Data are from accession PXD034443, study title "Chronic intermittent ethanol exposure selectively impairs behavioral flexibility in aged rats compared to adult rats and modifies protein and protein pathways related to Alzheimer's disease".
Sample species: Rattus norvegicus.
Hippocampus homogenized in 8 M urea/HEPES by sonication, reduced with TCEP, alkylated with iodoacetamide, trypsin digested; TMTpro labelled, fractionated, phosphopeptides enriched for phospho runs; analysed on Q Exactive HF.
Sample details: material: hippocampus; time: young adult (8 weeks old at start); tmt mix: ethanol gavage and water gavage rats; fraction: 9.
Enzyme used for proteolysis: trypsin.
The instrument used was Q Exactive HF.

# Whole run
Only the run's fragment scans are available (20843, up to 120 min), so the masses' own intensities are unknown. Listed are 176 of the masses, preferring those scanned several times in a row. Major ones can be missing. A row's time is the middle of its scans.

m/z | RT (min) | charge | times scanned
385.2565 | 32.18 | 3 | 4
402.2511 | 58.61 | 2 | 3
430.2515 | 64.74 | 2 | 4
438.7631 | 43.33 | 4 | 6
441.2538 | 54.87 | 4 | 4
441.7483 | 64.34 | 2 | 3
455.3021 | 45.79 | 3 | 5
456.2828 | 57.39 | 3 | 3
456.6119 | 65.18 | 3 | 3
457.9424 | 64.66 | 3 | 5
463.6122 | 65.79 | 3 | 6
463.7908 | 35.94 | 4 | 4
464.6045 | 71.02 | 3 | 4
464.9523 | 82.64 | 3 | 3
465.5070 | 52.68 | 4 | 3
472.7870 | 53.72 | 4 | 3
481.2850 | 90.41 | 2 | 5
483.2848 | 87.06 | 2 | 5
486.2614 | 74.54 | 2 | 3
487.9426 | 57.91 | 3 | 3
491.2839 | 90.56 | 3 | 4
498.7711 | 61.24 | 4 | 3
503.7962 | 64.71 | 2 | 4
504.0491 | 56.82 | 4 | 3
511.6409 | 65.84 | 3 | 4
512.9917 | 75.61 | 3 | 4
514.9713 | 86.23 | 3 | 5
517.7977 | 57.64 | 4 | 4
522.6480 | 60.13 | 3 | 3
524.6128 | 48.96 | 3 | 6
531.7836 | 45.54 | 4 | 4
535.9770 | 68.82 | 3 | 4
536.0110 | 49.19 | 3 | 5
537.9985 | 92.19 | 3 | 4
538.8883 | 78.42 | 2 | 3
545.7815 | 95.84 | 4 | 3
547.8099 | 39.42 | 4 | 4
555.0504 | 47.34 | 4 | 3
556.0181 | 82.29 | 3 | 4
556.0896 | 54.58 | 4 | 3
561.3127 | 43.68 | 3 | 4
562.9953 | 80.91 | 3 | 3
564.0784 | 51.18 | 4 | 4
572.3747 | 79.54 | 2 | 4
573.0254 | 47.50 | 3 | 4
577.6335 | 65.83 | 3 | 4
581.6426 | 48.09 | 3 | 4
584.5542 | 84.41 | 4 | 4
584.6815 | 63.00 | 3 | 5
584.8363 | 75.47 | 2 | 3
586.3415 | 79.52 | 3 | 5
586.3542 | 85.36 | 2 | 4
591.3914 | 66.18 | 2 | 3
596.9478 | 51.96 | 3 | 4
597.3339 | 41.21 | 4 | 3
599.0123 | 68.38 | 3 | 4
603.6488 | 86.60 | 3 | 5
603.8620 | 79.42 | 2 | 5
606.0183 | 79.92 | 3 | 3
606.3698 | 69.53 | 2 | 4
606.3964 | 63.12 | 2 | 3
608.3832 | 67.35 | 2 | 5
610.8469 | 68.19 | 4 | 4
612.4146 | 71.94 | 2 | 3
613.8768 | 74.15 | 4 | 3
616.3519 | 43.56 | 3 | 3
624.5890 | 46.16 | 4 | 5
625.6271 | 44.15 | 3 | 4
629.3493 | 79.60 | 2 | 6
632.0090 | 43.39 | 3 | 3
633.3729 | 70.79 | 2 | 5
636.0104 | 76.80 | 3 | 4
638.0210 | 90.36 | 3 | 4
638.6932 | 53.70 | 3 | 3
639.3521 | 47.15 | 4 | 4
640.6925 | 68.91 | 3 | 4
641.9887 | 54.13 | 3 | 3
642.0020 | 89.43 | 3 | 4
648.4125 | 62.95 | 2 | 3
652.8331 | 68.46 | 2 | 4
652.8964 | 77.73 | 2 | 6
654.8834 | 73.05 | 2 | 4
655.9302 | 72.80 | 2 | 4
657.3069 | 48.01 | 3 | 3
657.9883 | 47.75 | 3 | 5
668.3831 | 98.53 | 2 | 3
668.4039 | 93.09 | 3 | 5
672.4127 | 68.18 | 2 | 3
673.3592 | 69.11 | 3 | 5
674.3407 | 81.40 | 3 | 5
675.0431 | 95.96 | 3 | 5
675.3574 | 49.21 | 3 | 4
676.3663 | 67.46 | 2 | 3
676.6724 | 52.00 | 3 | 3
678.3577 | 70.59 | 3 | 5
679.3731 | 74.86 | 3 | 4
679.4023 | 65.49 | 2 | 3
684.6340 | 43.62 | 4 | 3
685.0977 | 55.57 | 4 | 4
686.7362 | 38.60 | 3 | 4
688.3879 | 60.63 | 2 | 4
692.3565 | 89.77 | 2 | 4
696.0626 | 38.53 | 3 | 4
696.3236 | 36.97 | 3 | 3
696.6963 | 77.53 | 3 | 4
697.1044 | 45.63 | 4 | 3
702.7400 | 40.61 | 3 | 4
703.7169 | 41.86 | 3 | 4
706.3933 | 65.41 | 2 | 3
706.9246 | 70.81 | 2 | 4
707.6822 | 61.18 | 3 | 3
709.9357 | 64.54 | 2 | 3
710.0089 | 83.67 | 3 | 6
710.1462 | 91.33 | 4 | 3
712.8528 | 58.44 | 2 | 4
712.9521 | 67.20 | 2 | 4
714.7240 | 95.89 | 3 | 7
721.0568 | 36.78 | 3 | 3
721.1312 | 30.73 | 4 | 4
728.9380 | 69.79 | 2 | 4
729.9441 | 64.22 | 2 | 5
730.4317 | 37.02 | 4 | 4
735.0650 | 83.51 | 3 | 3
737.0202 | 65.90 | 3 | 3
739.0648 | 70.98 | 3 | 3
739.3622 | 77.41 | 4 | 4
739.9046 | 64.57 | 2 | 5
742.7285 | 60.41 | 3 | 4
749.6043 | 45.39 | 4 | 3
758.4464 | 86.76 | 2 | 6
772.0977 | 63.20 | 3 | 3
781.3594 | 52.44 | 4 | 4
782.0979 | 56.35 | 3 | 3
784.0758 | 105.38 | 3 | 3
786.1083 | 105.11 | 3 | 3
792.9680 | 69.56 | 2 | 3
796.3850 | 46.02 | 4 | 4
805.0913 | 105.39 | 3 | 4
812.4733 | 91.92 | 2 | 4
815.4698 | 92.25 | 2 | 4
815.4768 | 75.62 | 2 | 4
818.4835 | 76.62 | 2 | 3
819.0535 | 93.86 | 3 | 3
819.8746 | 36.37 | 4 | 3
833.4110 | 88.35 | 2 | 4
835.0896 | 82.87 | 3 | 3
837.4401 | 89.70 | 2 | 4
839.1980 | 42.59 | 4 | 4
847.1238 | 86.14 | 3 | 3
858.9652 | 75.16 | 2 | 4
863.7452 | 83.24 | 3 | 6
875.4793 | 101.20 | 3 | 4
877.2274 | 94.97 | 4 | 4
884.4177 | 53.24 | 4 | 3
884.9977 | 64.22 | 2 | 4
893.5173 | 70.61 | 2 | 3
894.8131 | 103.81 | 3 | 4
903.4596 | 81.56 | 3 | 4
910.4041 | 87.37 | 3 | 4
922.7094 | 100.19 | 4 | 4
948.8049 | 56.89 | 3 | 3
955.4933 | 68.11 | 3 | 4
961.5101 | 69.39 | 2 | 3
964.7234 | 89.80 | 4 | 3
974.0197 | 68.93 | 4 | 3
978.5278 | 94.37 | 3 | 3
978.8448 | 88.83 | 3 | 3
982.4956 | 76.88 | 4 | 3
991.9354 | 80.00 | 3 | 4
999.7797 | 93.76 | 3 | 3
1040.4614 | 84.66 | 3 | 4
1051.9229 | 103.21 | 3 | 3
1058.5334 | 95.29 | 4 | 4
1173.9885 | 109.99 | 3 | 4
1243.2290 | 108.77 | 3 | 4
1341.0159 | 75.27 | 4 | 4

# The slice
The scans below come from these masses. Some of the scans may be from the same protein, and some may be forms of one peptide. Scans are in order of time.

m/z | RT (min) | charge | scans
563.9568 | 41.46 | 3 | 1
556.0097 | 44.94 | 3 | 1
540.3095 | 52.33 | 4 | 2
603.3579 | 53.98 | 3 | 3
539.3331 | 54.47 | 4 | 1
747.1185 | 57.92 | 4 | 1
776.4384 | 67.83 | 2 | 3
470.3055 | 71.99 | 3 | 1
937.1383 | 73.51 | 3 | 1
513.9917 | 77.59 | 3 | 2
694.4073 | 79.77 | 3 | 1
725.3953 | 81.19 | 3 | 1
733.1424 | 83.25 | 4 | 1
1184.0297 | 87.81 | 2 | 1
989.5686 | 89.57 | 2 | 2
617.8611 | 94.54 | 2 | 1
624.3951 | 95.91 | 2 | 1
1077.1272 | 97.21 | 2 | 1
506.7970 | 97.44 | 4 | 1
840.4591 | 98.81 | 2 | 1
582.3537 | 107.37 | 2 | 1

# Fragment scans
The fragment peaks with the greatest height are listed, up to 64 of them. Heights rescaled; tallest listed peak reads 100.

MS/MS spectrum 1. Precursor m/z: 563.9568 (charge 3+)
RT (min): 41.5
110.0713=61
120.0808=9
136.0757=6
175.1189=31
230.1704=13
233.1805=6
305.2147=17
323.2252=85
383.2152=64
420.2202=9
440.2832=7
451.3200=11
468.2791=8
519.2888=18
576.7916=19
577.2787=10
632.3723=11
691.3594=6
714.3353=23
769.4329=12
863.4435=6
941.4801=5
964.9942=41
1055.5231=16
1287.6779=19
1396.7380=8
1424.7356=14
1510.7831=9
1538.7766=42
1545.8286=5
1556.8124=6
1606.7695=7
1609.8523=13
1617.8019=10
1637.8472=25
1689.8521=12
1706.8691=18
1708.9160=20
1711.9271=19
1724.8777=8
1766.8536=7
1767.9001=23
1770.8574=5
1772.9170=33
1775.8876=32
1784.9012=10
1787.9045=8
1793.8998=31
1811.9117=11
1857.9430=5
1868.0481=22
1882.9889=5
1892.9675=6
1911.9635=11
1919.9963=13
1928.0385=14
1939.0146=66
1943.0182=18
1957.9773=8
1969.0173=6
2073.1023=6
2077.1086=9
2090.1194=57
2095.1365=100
Peptide call: (+304.21)-EEQATLHLEC(+57.02)R 90%
Fragment assignments:
Imm-H: 110.07
y1: 175.12
intact tag: 305.21
y4: 577.28
b3: 691.36
y5: 714.34
b5: 863.44
parent: 1689.85

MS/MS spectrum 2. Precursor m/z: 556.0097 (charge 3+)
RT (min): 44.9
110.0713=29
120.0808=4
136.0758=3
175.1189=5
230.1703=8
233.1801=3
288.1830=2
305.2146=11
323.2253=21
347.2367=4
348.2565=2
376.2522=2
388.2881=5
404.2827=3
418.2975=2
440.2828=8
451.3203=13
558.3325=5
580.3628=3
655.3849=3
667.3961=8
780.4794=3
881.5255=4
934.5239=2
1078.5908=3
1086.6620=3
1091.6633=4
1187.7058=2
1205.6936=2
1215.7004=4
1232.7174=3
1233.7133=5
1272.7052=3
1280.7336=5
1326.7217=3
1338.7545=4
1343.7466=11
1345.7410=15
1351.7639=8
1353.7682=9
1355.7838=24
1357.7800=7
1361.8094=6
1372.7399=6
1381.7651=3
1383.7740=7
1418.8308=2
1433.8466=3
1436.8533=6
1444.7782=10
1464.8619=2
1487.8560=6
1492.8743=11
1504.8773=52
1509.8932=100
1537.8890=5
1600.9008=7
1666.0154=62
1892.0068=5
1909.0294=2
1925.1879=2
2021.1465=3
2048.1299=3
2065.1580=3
Peptide call: (+304.21)-NRPLTLSEK(+304.21) 90%
Fragment assignments:
b2(2+): 288.18
intact tag: 305.21
y1: 451.32
b2-NH3: 558.33
y2: 580.36
b3-NH3: 655.38
y3: 667.40
y4: 780.48
y5: 881.53
b7: 1086.66
y7: 1091.66
a8: 1187.71
b8: 1215.70
parent: 1666.02

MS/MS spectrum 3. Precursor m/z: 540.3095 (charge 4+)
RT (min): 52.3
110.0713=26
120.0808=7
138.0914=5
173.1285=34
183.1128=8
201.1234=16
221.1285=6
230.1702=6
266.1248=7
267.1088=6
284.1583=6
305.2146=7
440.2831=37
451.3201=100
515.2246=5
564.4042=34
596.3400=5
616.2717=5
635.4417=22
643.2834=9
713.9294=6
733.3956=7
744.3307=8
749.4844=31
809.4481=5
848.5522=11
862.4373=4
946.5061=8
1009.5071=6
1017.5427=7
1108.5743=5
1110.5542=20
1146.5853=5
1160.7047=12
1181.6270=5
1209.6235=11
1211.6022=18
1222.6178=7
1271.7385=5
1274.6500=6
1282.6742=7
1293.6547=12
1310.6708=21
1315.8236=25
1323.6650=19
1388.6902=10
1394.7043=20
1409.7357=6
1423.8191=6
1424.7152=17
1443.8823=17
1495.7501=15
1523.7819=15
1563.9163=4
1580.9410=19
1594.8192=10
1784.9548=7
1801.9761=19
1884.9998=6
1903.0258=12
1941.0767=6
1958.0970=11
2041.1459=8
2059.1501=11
Peptide call: (+304.21)-VTTFEHQYVNAIK(+304.21) 90%
Fragment assignments:
Imm-H: 110.07
Imm-F: 120.08
intact tag: 305.21
y1: 451.32
internal-TFEH: 515.22
y2: 564.40
y3: 635.44
y4: 749.48
y5: 848.55
a8: 1282.67
b8-NH3: 1293.65
b8: 1310.67
b9: 1409.74
b10: 1523.78
b11: 1594.82

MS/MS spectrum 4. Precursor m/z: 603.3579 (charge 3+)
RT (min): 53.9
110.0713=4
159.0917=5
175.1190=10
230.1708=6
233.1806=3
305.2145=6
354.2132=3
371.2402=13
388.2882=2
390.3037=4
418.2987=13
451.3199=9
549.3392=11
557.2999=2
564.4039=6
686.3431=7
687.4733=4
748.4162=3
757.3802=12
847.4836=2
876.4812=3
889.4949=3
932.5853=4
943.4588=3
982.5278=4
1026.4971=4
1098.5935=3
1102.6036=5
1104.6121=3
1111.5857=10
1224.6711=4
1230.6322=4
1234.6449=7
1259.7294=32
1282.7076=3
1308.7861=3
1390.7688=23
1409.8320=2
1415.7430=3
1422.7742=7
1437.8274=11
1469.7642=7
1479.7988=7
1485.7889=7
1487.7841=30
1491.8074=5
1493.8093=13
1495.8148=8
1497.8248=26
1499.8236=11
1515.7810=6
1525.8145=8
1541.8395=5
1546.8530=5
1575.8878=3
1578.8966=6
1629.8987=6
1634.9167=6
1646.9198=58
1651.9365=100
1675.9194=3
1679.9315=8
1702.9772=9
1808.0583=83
Peptide call: (+304.21)-IMPTEK(+304.21)EPVR 99%
Fragment assignments:
y1: 175.12
intact tag: 305.21
y3-NH3: 354.21
y3: 371.24
a1: 390.30
b1: 418.30
b2: 549.34
b5: 876.48
y5: 932.59
y8: 1259.73
b6: 1308.79
y9: 1390.77
a7: 1409.83
b7: 1437.83
parent: 1808.06

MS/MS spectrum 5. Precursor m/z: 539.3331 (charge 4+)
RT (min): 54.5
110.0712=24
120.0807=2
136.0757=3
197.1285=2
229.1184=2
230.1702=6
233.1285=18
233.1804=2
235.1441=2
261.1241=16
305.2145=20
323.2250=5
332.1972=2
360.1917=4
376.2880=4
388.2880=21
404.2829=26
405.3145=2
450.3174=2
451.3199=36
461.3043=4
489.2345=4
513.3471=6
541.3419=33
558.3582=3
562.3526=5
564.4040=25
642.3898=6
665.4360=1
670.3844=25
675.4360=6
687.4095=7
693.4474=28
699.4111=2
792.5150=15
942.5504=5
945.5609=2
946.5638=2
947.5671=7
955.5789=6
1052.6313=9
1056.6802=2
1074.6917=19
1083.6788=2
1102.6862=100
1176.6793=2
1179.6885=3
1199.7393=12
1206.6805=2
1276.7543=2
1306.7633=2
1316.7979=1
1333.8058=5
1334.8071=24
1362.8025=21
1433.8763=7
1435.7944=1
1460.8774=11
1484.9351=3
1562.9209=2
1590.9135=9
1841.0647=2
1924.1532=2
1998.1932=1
Peptide call: (+304.21)-VHEK(+304.21)PYVELK(+304.21) 99%
Fragment assignments:
Imm-H: 110.07
Imm-Y: 136.08
internal-VE: 229.12
internal-PY-CO: 233.13
internal-PY: 261.12
intact tag: 305.21
internal-PYV: 360.19
a1: 376.29
b1: 404.28
y1: 451.32
internal-PYVE: 489.23
a2: 513.35
b2: 541.34
internal-EK(+304.21): 562.35
y2: 564.40
a3: 642.39
b3: 670.38
y3-H2O: 675.44
y3: 693.45
internal-HEK(+304.21): 699.41
y4: 792.52
y5: 955.58
y6: 1052.63
a4: 1074.69
b4: 1102.69
b5: 1199.74
a6: 1334.81
b6: 1362.80
y7: 1484.94
a8: 1562.92
b8: 1590.91

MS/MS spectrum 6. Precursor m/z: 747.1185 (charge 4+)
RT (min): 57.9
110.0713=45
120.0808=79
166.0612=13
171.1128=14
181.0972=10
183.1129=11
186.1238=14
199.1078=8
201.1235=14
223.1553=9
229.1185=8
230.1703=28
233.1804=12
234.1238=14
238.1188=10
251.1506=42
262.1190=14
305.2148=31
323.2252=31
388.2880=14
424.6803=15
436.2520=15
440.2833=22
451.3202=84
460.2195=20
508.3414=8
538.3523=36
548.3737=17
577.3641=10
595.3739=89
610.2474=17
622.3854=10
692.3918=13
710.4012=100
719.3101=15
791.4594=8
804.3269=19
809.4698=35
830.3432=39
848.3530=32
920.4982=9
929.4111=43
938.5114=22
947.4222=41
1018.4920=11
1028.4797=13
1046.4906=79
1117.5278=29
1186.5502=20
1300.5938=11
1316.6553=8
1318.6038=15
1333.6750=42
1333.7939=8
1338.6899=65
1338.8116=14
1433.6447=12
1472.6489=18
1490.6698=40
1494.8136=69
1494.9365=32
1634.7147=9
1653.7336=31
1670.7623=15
Peptide call: LHDEDHTVVASNNGPTFNVEVDGSK(+304.21) 99%
Fragment assignments:
Imm-H: 110.07
Imm-F: 120.08
internal-VA: 171.11
internal-PT-H2O: 181.10
internal-TV-H2O: 183.11
internal-PT: 199.11
internal-TV: 201.12
a2: 223.16
internal-VE: 229.12
internal-FN-CO: 234.12
b2: 251.15
internal-FN: 262.12
intact tag: 305.21
b7(2+): 424.68
y1: 451.32
internal-PTFN: 460.22
y2: 538.35
y3-H2O: 577.36
y3: 595.37
b5: 610.25
y4-H2O: 692.39
y4: 710.40
y5-H2O: 791.46
y5: 809.47
b7-H2O: 830.34
b7: 848.35
y6-H2O: 920.50
b8-H2O: 929.41
y6: 938.51
b8: 947.42
a9: 1018.49
b9-H2O: 1028.48
b9: 1046.49
b10: 1117.53
b11-H2O: 1186.55
b12-H2O: 1300.59
b12: 1318.60
b14-NH3: 1472.65

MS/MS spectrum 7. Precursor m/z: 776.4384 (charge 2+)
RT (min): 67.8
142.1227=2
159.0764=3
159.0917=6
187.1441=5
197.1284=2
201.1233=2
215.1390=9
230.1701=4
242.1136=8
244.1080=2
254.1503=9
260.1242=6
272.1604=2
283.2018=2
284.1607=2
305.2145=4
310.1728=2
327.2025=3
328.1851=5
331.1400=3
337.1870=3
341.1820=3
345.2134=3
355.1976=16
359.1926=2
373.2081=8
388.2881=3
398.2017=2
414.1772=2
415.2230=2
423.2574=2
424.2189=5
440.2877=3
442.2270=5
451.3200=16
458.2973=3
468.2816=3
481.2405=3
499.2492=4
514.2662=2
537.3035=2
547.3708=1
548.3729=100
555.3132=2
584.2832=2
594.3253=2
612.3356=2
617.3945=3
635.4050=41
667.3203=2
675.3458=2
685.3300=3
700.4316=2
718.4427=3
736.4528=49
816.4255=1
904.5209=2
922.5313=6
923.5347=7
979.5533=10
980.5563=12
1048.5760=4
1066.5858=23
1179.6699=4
Peptide call: LTGTLSGWTSPK(+304.21) 99%
Fragment assignments:
internal-TG: 159.08
Imm-W: 159.09
a2: 187.14
b2-H2O: 197.13
internal-LS: 201.12
b2: 215.14
internal-TGT-H2O: 242.11
internal-GW: 244.11
b3-H2O: 254.15
internal-TGT: 260.12
b3: 272.16
intact tag: 305.21
internal-SGW: 331.14
a4: 345.21
b4-H2O: 355.20
internal-GTLS: 359.19
b4: 373.21
y1: 451.32
b5-H2O: 468.28
y2: 548.37
b6-H2O: 555.31
b7-H2O: 612.34
y3-H2O: 617.39
y3: 635.41
y4-H2O: 718.44
y4: 736.45
b8: 816.43
y5-H2O: 904.52
y5: 922.53
y6: 979.55
y7-H2O: 1048.58
y7: 1066.59
y8: 1179.67

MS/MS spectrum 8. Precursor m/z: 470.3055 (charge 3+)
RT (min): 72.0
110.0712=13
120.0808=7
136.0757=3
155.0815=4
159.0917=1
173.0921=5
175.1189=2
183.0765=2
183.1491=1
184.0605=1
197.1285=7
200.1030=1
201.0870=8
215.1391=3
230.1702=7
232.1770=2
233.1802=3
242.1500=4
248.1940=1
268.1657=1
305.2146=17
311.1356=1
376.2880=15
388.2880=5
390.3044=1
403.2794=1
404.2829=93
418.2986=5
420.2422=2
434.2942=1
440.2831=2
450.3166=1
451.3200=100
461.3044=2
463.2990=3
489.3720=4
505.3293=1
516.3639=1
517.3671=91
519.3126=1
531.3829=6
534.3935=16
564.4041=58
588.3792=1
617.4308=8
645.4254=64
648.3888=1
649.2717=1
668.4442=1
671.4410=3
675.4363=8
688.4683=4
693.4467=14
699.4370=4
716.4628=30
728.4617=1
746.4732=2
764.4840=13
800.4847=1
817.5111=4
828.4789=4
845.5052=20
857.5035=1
Peptide call: (+304.21)-VLQAELK(+304.21) 99%
Fragment assignments:
internal-AE-CO: 173.09
internal-AE-H2O: 183.08
internal-QA: 200.10
internal-AE: 201.09
internal-LQ: 242.15
intact tag: 305.21
a1: 376.29
b1: 404.28
y1-NH3: 434.29
y1: 451.32
a2: 489.37
b2: 517.37
y2: 564.40
a3: 617.43
b3: 645.43
y3-H2O: 675.44
a4: 688.47
y3: 693.45
b4-NH3: 699.44
b4: 716.46
y4-H2O: 746.47
y4: 764.48
a5: 817.51
b5-NH3: 828.48
b5: 845.51

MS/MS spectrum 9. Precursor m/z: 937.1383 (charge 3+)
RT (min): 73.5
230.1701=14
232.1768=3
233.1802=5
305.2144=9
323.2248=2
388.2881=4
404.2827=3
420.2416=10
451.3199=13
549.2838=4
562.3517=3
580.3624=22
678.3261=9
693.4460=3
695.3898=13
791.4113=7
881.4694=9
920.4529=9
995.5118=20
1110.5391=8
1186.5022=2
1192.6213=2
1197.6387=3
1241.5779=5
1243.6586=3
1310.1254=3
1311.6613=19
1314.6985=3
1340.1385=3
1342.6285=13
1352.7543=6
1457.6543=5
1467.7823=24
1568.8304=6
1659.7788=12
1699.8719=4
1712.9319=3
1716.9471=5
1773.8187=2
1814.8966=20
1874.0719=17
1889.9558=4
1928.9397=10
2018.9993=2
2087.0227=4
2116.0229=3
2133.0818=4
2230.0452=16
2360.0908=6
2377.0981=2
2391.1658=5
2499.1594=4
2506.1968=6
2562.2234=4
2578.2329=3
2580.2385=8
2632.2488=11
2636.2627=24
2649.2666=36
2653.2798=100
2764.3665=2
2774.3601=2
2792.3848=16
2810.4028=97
Peptide call: (+304.21)-DEELEK(+304.21)DTMDNWDEK(+304.21) 99%
Fragment assignments:
intact tag: 305.21
b1: 420.24
y1: 451.32
b2: 549.28
y2-H2O: 562.35
y2: 580.36
b3: 678.33
y3: 695.39
b4: 791.41
y4: 881.47
b5: 920.45
y5: 995.51
y6: 1110.54
y7: 1241.58
y8: 1342.63
b6: 1352.75
y9: 1457.65
b7: 1467.78
b8: 1568.83
b9: 1699.87
b10: 1814.90
y10: 1889.96
b11: 1928.94
y11: 2019.00
b13: 2230.05

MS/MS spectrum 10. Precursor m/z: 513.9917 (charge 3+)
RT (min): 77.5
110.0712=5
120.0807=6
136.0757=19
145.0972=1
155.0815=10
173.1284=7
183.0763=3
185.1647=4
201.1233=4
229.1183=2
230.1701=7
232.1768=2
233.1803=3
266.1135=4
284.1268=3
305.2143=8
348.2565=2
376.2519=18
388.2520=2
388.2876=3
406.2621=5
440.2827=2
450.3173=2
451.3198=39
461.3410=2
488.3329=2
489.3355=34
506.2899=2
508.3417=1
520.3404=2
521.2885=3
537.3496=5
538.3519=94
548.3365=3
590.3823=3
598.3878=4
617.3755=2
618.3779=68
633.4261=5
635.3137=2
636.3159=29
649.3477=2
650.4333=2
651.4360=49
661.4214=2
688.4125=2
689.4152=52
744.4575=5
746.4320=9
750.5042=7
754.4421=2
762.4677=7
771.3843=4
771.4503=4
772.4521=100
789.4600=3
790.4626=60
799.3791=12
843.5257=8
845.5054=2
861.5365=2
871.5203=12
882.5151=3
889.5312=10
Peptide call: (+304.21)-ALEATVLSK(+304.21) 99%
Fragment assignments:
internal-TV-CO: 173.13
internal-TV: 201.12
intact tag: 305.21
a1: 348.26
b1: 376.25
y1: 451.32
a2: 461.34
b2: 489.34
y2-H2O: 520.34
y2: 538.35
a3: 590.38
b3: 618.38
y3-H2O: 633.43
y3: 651.44
a4: 661.42
b4: 689.42
y4: 750.50
a5: 762.47
b5-H2O: 772.45
b5: 790.46
a6: 861.54
b6-H2O: 871.52
b6: 889.53

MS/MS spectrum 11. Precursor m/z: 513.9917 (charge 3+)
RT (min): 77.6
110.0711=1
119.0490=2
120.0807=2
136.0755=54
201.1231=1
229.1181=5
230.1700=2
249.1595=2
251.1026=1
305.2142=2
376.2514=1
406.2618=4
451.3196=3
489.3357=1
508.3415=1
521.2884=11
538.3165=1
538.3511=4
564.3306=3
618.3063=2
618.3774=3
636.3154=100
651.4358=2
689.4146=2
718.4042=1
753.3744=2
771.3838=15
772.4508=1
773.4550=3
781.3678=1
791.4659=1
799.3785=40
Same precursor as scan 10 and at about the same time. The peaks in common include that scan's b1, b2, b3, b4, y1, y2 and y3.
Peptide call: (+304.21)-ALEATVLSK(+304.21) 90%
Fragment assignments:
intact tag: 305.21
b1: 376.25
y1: 451.32
b2: 489.34
y2: 538.35
b3: 618.38
y3: 651.44
b4: 689.41
b5-H2O: 772.45

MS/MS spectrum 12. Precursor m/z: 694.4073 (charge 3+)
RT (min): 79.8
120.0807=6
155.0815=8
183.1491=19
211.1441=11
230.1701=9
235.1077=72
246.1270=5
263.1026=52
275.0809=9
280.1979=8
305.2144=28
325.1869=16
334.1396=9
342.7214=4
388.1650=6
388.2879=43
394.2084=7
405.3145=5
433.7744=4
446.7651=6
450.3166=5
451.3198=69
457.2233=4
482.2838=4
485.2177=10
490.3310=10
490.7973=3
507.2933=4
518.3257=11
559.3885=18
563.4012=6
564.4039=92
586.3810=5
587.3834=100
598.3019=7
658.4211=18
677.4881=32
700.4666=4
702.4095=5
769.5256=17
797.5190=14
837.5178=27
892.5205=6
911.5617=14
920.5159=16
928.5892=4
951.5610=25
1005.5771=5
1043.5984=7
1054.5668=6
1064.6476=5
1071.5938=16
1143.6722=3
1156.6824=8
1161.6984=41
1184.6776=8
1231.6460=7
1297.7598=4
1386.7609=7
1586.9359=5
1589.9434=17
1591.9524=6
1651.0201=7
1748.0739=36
Peptide call: DFAPGK(+304.21)PLNC(+57.02)IIK(+304.21) 99%
Fragment assignments:
Imm-F: 120.08
internal-PG: 155.08
internal-PL-CO: 183.15
internal-PL: 211.14
a2: 235.11
b2: 263.10
internal-NC(+57.02): 275.08
intact tag: 305.21
internal-PLN: 325.19
b3: 334.14
internal-LNC(+57.02): 388.17
y1: 451.32
internal-PLNC(+57.02): 485.22
internal-GK(+304.21): 490.33
y2: 564.40
internal-PGK(+304.21): 587.38
internal-PLNC(+57.02)I: 598.30
internal-APGK(+304.21): 658.42
y3: 677.49
internal-GK(+304.21)PL: 700.47
internal-PGK(+304.21)PL: 797.52
y4: 837.52
a6: 892.52
internal-PGK(+304.21)PLN: 911.56
b6: 920.52
y5: 951.56
y6: 1064.65
y7: 1161.70
y9: 1651.02
y10: 1748.07

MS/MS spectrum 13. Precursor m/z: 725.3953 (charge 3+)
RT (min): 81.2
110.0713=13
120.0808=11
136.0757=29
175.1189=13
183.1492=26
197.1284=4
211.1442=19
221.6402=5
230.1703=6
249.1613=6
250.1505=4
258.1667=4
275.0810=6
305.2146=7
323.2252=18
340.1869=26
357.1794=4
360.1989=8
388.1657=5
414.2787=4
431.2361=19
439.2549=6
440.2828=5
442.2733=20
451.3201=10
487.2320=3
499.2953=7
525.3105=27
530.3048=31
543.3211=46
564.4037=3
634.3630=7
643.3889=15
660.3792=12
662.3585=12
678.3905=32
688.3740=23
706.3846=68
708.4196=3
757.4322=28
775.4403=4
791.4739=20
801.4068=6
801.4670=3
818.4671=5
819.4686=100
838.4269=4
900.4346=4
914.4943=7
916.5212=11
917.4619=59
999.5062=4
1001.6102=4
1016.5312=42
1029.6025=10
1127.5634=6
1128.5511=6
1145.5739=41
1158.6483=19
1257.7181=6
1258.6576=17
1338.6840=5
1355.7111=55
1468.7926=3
Peptide call: (+304.21)-HTYLPLEVC(+57.02)NIVAGQR 99%
Fragment assignments:
Imm-H: 110.07
Imm-Y: 136.08
y1: 175.12
internal-LP-CO: 183.15
internal-LP: 211.14
b1(2+): 221.64
internal-C(+57.02)N: 275.08
intact tag: 305.21
internal-PLE: 340.19
y3: 360.20
internal-C(+57.02)NI: 388.17
a1: 414.28
y4: 431.24
internal-PLEV: 439.25
b1: 442.27
internal-VC(+57.02)NI: 487.23
b2-H2O: 525.31
y5: 530.30
b2: 543.32
y6: 643.39
a3: 678.39
b3-H2O: 688.37
b3: 706.38
y7: 757.43
a4: 791.47
b4: 819.47
y8-NH3: 900.43
b5: 916.52
y8: 917.46
y9-NH3: 999.51
a6: 1001.61
y9: 1016.53
b6: 1029.60
y10-H2O: 1127.56
y10-NH3: 1128.55
y10: 1145.57
b7: 1158.65
b8: 1257.72
y11: 1258.66
y12-NH3: 1338.68
y12: 1355.71
y13: 1468.79

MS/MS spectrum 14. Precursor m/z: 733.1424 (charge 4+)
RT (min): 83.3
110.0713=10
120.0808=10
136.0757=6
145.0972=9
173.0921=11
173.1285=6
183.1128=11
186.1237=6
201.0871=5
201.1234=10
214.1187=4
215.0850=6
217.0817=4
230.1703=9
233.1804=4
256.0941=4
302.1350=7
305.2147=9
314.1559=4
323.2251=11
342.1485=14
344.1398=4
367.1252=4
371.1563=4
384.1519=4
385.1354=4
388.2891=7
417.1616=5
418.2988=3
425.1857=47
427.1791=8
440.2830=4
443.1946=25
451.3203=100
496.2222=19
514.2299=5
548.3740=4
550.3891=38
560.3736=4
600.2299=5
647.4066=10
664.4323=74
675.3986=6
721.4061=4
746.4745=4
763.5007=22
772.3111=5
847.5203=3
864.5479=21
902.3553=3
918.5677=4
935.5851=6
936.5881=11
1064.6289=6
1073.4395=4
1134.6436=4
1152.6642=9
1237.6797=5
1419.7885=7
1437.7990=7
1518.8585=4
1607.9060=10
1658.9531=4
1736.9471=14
Peptide call: unidentified

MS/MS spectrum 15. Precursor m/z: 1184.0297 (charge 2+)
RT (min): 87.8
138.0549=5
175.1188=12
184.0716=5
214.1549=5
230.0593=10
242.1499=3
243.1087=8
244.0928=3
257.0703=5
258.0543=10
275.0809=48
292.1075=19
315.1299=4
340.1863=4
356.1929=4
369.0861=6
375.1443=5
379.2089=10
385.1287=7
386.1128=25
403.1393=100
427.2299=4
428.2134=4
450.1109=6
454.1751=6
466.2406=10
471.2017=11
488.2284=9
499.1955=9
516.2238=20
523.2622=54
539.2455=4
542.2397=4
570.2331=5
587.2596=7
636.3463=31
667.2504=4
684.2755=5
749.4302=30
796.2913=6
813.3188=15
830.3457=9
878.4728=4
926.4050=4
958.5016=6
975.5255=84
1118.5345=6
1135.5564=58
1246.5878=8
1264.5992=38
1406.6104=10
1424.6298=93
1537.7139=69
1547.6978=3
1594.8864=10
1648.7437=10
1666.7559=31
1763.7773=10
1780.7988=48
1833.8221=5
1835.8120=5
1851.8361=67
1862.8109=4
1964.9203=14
Peptide call: C(+57.02)NQIANELC(+57.02)EC(+57.02)PELLGSGFR 99%
Fragment assignments:
y1: 175.12
internal-QI-CO: 214.15
internal-QI: 242.15
internal-NQ: 243.11
internal-NE: 244.09
b2-H2O: 257.07
b2-NH3: 258.05
b2: 275.08
internal-ANE: 315.13
internal-PEL: 340.19
internal-NQI: 356.19
a3: 375.14
y3: 379.21
b3-H2O: 385.13
b3-NH3: 386.11
b3: 403.14
internal-NQIA: 427.23
internal-IANE: 428.21
internal-C(+57.02)EC(+57.02): 450.11
y4: 466.24
a4: 488.23
b4-NH3: 499.20
b4: 516.22
y5: 523.26
b5-NH3: 570.23
b5: 587.26
y6: 636.35
b6-NH3: 684.28
y7: 749.43
b7-NH3: 813.32
b7: 830.35
y8: 878.47
y9-NH3: 958.50
y9: 975.53
y10-NH3: 1118.53
y10: 1135.56
y11-H2O: 1246.59
y11: 1264.60
y12-H2O: 1406.61
y12: 1424.63
y13: 1537.71
y14-H2O: 1648.74
y14: 1666.76
y15-NH3: 1763.78
y15: 1780.80
y16-H2O: 1833.82
y16: 1851.84
y17: 1964.92

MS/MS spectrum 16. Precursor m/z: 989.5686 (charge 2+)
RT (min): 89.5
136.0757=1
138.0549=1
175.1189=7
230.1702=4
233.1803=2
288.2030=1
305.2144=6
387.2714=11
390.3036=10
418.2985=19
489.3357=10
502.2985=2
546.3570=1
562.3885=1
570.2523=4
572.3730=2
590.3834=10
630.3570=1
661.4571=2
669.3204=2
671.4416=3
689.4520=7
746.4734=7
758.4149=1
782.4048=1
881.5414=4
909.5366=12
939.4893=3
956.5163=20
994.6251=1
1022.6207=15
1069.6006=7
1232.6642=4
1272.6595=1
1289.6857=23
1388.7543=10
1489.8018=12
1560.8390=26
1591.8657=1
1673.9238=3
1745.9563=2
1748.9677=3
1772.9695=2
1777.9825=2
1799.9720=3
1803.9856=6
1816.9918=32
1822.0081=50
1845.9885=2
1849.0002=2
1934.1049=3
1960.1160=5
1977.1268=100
Peptide call: (+304.21)-IATVGYLPTQQDVLR 99%
Fragment assignments:
Imm-Y: 136.08
y1: 175.12
y2: 288.20
intact tag: 305.21
y3: 387.27
a1: 390.30
b1: 418.30
b2: 489.34
y4: 502.30
a3: 562.39
internal-PTQQD: 570.25
b3-H2O: 572.37
b3: 590.38
y5: 630.36
a4: 661.46
internal-PTQQDV: 669.32
b4-H2O: 671.44
b4: 689.45
b5: 746.47
y6: 758.41
a6: 881.54
b6: 909.54
y8-NH3: 939.49
y8: 956.52
a7: 994.63
b7: 1022.62
y9: 1069.60
y10: 1232.66
y11-NH3: 1272.66
y11: 1289.69
y12: 1388.75
y13: 1489.80
y14: 1560.84
b12: 1591.87

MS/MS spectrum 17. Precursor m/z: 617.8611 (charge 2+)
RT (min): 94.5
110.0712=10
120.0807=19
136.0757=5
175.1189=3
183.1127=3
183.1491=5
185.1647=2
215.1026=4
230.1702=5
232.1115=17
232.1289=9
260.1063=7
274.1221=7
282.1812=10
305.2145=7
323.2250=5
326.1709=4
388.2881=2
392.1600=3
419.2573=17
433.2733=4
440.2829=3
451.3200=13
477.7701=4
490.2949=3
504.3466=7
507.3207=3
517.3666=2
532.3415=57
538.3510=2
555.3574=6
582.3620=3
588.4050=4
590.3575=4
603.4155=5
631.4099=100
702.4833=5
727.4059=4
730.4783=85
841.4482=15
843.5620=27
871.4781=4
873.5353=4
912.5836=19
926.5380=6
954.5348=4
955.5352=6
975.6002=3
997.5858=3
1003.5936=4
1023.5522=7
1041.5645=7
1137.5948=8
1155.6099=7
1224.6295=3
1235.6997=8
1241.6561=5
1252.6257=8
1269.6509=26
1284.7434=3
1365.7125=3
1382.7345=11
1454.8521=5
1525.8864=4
Peptide call: (+304.21)-NIVVLC(+57.02)VN 98%
Fragment assignments:
y2-NH3: 215.10
internal-C(+57.02)V-CO: 232.11
y2: 232.13
internal-C(+57.02)V: 260.11
internal-LC(+57.02): 274.12
intact tag: 305.21
y3: 392.16
b1: 419.26
a2: 504.35
b2: 532.34
a3: 603.42
b3: 631.41
a4: 702.48
b4: 730.48
b5: 843.56
a6: 975.60
b6: 1003.59

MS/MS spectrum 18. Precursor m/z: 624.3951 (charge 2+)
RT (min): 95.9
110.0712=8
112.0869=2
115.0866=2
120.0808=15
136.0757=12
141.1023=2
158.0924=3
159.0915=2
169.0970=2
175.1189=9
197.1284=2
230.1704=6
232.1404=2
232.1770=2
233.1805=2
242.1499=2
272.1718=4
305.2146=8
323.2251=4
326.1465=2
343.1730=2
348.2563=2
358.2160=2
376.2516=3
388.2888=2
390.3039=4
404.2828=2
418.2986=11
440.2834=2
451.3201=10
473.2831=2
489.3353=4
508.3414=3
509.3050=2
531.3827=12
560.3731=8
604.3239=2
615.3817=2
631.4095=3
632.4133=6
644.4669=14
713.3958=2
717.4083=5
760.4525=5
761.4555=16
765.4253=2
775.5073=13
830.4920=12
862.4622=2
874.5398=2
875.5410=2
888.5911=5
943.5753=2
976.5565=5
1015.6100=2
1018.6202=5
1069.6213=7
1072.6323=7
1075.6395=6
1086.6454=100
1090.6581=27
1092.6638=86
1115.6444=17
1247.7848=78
Peptide call: (+304.21)-ILLMLQGR 99%
Fragment assignments:
Imm-R-NH3: 112.09
y1-NH3: 158.09
y1: 175.12
y2: 232.14
intact tag: 305.21
y3-NH3: 343.17
a1: 390.30
b1: 418.30
y4: 473.28
b2: 531.38
y5: 604.32
b3: 644.47
y6: 717.41
b4: 775.51
y7: 830.49
b5: 888.59
parent: 1247.78

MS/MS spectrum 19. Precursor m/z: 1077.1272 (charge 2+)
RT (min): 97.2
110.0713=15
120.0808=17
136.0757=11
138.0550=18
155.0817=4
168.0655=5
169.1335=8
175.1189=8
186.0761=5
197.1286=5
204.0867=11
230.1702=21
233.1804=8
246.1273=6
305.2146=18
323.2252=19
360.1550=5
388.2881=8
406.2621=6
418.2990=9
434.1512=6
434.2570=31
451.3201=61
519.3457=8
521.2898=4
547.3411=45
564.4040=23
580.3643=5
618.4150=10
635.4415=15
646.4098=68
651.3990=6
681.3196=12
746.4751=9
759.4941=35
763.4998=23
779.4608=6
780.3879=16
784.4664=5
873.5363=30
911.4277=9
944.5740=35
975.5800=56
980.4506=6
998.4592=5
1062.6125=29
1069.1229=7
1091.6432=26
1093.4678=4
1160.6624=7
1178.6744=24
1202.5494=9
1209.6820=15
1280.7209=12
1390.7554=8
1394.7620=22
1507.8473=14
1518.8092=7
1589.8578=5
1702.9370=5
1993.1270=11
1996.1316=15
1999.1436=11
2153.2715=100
Peptide call: (+304.21)-ELVINAFSPDQALK(+304.21) 99%
Fragment assignments:
Imm-F: 120.08
intact tag: 305.21
a1: 406.26
b1: 434.26
y1: 451.32
a2: 519.35
b2: 547.34
y2: 564.40
a3: 618.42
y3: 635.44
b3: 646.41
y4-NH3: 746.48
b4: 759.49
y4: 763.50
b5: 873.54
b6: 944.57
y6: 975.58
y7: 1062.61
b7: 1091.64
b8-H2O: 1160.66
b8: 1178.67
y8: 1209.68
y9: 1280.72
b10: 1390.76
y10: 1394.76
y11: 1507.85
b11: 1518.81
b12: 1589.86
b13: 1702.94

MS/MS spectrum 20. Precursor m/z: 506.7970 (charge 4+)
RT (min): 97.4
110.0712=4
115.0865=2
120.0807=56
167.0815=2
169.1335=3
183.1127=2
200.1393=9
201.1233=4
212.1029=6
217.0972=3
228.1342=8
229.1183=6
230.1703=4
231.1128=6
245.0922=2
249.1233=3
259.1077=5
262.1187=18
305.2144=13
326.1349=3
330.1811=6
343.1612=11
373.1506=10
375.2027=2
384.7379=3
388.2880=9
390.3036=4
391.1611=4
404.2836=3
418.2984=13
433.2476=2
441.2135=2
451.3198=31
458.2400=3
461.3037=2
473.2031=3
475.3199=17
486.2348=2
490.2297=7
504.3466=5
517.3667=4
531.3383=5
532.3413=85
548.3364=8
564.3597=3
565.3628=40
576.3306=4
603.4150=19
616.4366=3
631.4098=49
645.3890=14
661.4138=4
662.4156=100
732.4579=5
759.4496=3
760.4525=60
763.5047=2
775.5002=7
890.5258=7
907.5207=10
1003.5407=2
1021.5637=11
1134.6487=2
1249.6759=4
Peptide call: (+304.21)-LGGVEFNIDLPNK(+304.21) 99%
Fragment assignments:
Imm-F: 120.08
internal-NI-CO: 200.14
internal-VE-CO: 201.12
internal-PN: 212.10
internal-NI: 228.13
internal-VE: 229.12
internal-FN: 262.12
intact tag: 305.21
internal-NID: 343.16
internal-EFN-H2O: 373.15
internal-FNI: 375.20
a1: 390.30
internal-EFN: 391.16
b1: 418.30
y1: 451.32
b2: 475.32
internal-VEFN: 490.23
a3: 504.35
b3: 532.34
y2-NH3: 548.34
y2: 565.36
a4: 603.42
b4: 631.41
y3-NH3: 645.39
y3: 662.42
a5: 732.46
b5: 760.45
y4: 775.50
y5: 890.53
b6: 907.52
b7: 1021.56
b8: 1134.65
b9: 1249.68

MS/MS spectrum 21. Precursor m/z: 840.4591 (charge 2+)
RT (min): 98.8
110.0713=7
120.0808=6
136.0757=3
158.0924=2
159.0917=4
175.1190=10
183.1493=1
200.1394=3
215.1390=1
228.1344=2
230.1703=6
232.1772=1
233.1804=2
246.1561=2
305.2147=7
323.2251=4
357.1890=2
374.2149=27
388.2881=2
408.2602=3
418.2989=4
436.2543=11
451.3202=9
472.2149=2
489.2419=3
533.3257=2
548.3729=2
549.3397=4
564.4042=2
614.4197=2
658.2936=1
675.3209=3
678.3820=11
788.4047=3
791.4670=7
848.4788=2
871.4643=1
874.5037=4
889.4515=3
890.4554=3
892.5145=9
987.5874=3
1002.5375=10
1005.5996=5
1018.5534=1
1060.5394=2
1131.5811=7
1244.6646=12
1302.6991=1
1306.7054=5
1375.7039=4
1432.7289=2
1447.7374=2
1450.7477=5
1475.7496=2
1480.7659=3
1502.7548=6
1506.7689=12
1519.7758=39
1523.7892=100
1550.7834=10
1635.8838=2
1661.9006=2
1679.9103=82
Peptide call: (+304.21)-MLEITLWDQAR 99%
Fragment assignments:
y1-NH3: 158.09
Imm-W: 159.09
y1: 175.12
y2: 246.16
intact tag: 305.21
y3-NH3: 357.19
y3: 374.21
a1: 408.26
b1: 436.25
y4-NH3: 472.21
y4: 489.24
b2: 549.34
y5-NH3: 658.29
y5: 675.32
b3: 678.38
y6: 788.40
b4: 791.47
b5-H2O: 874.50
y7: 889.45
y7 13C: 890.46
b5: 892.51
b6-H2O: 987.59
y8: 1002.54
b6: 1005.60
y9: 1131.58
y10: 1244.66
b8: 1306.71
parent: 1679.91

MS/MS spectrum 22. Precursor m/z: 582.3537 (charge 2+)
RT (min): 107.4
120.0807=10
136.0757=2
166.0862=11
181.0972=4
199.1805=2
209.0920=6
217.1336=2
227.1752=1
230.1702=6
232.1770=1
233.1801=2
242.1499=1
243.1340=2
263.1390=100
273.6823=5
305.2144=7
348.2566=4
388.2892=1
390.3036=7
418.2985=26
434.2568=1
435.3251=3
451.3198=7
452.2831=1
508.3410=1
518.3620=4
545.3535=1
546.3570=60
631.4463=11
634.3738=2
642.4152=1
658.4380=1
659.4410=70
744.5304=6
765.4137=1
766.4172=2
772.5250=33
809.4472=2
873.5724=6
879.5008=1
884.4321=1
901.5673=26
Peptide call: (+304.21)-LQLLEPF 98%
Fragment assignments:
Imm-F: 120.08
y1: 166.09
internal-LL-CO: 199.18
internal-LL: 227.18
internal-QL: 242.15
internal-LE: 243.13
y2: 263.14
intact tag: 305.21
a1: 390.30
b1: 418.30
a2: 518.36
b2: 546.36
a3: 631.45
b3-NH3: 642.42
b3: 659.44
a4: 744.53
b4: 772.53
a5: 873.57
b5: 901.57

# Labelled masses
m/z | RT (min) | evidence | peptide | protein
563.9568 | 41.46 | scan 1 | (+304.21)-EEQATLHLEC(+57.02)R | Epg5
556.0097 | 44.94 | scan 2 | (+304.21)-NRPLTLSEK(+304.21) | Aco2
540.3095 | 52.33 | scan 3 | (+304.21)-VTTFEHQYVNAIK(+304.21) | Gna11
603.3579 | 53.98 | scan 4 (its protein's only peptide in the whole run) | (+304.21)-IMPTEK(+304.21)EPVR | Slc38a3 (rests on one peptide)
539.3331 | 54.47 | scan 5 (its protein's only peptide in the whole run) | (+304.21)-VHEK(+304.21)PYVELK(+304.21) | Usp32 (rests on one peptide)
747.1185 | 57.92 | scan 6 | LHDEDHTVVASNNGPTFNVEVDGSK(+304.21) | Pcca
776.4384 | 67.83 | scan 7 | LTGTLSGWTSPK(+304.21) | Aco2
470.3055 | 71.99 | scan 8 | (+304.21)-VLQAELK(+304.21) | Acaca
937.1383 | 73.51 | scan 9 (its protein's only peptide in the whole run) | (+304.21)-DEELEK(+304.21)DTMDNWDEK(+304.21) | Zc3h15 (rests on one peptide)
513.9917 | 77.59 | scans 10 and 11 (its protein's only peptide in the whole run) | (+304.21)-ALEATVLSK(+304.21) | Gsdmd (rests on one peptide)
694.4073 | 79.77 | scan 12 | DFAPGK(+304.21)PLNC(+57.02)IIK(+304.21) | Aco2
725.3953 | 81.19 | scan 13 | (+304.21)-HTYLPLEVC(+57.02)NIVAGQR | Ago2
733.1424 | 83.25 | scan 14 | unknown | -
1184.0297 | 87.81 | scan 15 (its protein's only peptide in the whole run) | C(+57.02)NQIANELC(+57.02)EC(+57.02)PELLGSGFR | Gclc (rests on one peptide)
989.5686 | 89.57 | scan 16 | (+304.21)-IATVGYLPTQQDVLR | Gna11
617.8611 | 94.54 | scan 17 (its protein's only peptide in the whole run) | (+304.21)-NIVVLC(+57.02)VN | Slc22a23 (rests on one peptide)
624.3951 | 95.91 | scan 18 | (+304.21)-ILLMLQGR | Epg5
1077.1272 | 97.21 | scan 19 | (+304.21)-ELVINAFSPDQALK(+304.21) | Epg5
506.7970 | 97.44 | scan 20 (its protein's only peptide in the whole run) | (+304.21)-LGGVEFNIDLPNK(+304.21) | Atox1 (rests on one peptide)
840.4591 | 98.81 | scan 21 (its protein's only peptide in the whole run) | (+304.21)-MLEITLWDQAR | Rims2 (rests on one peptide)
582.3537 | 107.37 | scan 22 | (+304.21)-LQLLEPF | Aco2

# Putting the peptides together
- Scans 1, 18 and 19: 3 peptides of Ectopic P-granules 5 autophagy tethering factor (Epg5, A0A0G2JZ84). These scans cover residues 1255-1268, 1573-1583 and 2442-2449 of its 2575 residues.
- Scans 2, 7, 12 and 22: 4 peptides of Aconitate hydratase, mitochondrial (Aco2, Q9ER34). These scans cover residues 60-68, 234-245, 565-571 and 731-743 of its 780 residues.
- Scans 3 and 16: 2 peptides of Guanine nucleotide-binding protein subunit alpha-11 (Gna11, Q9JID2). These scans cover residues 121-133 and 167-181 of its 359 residues.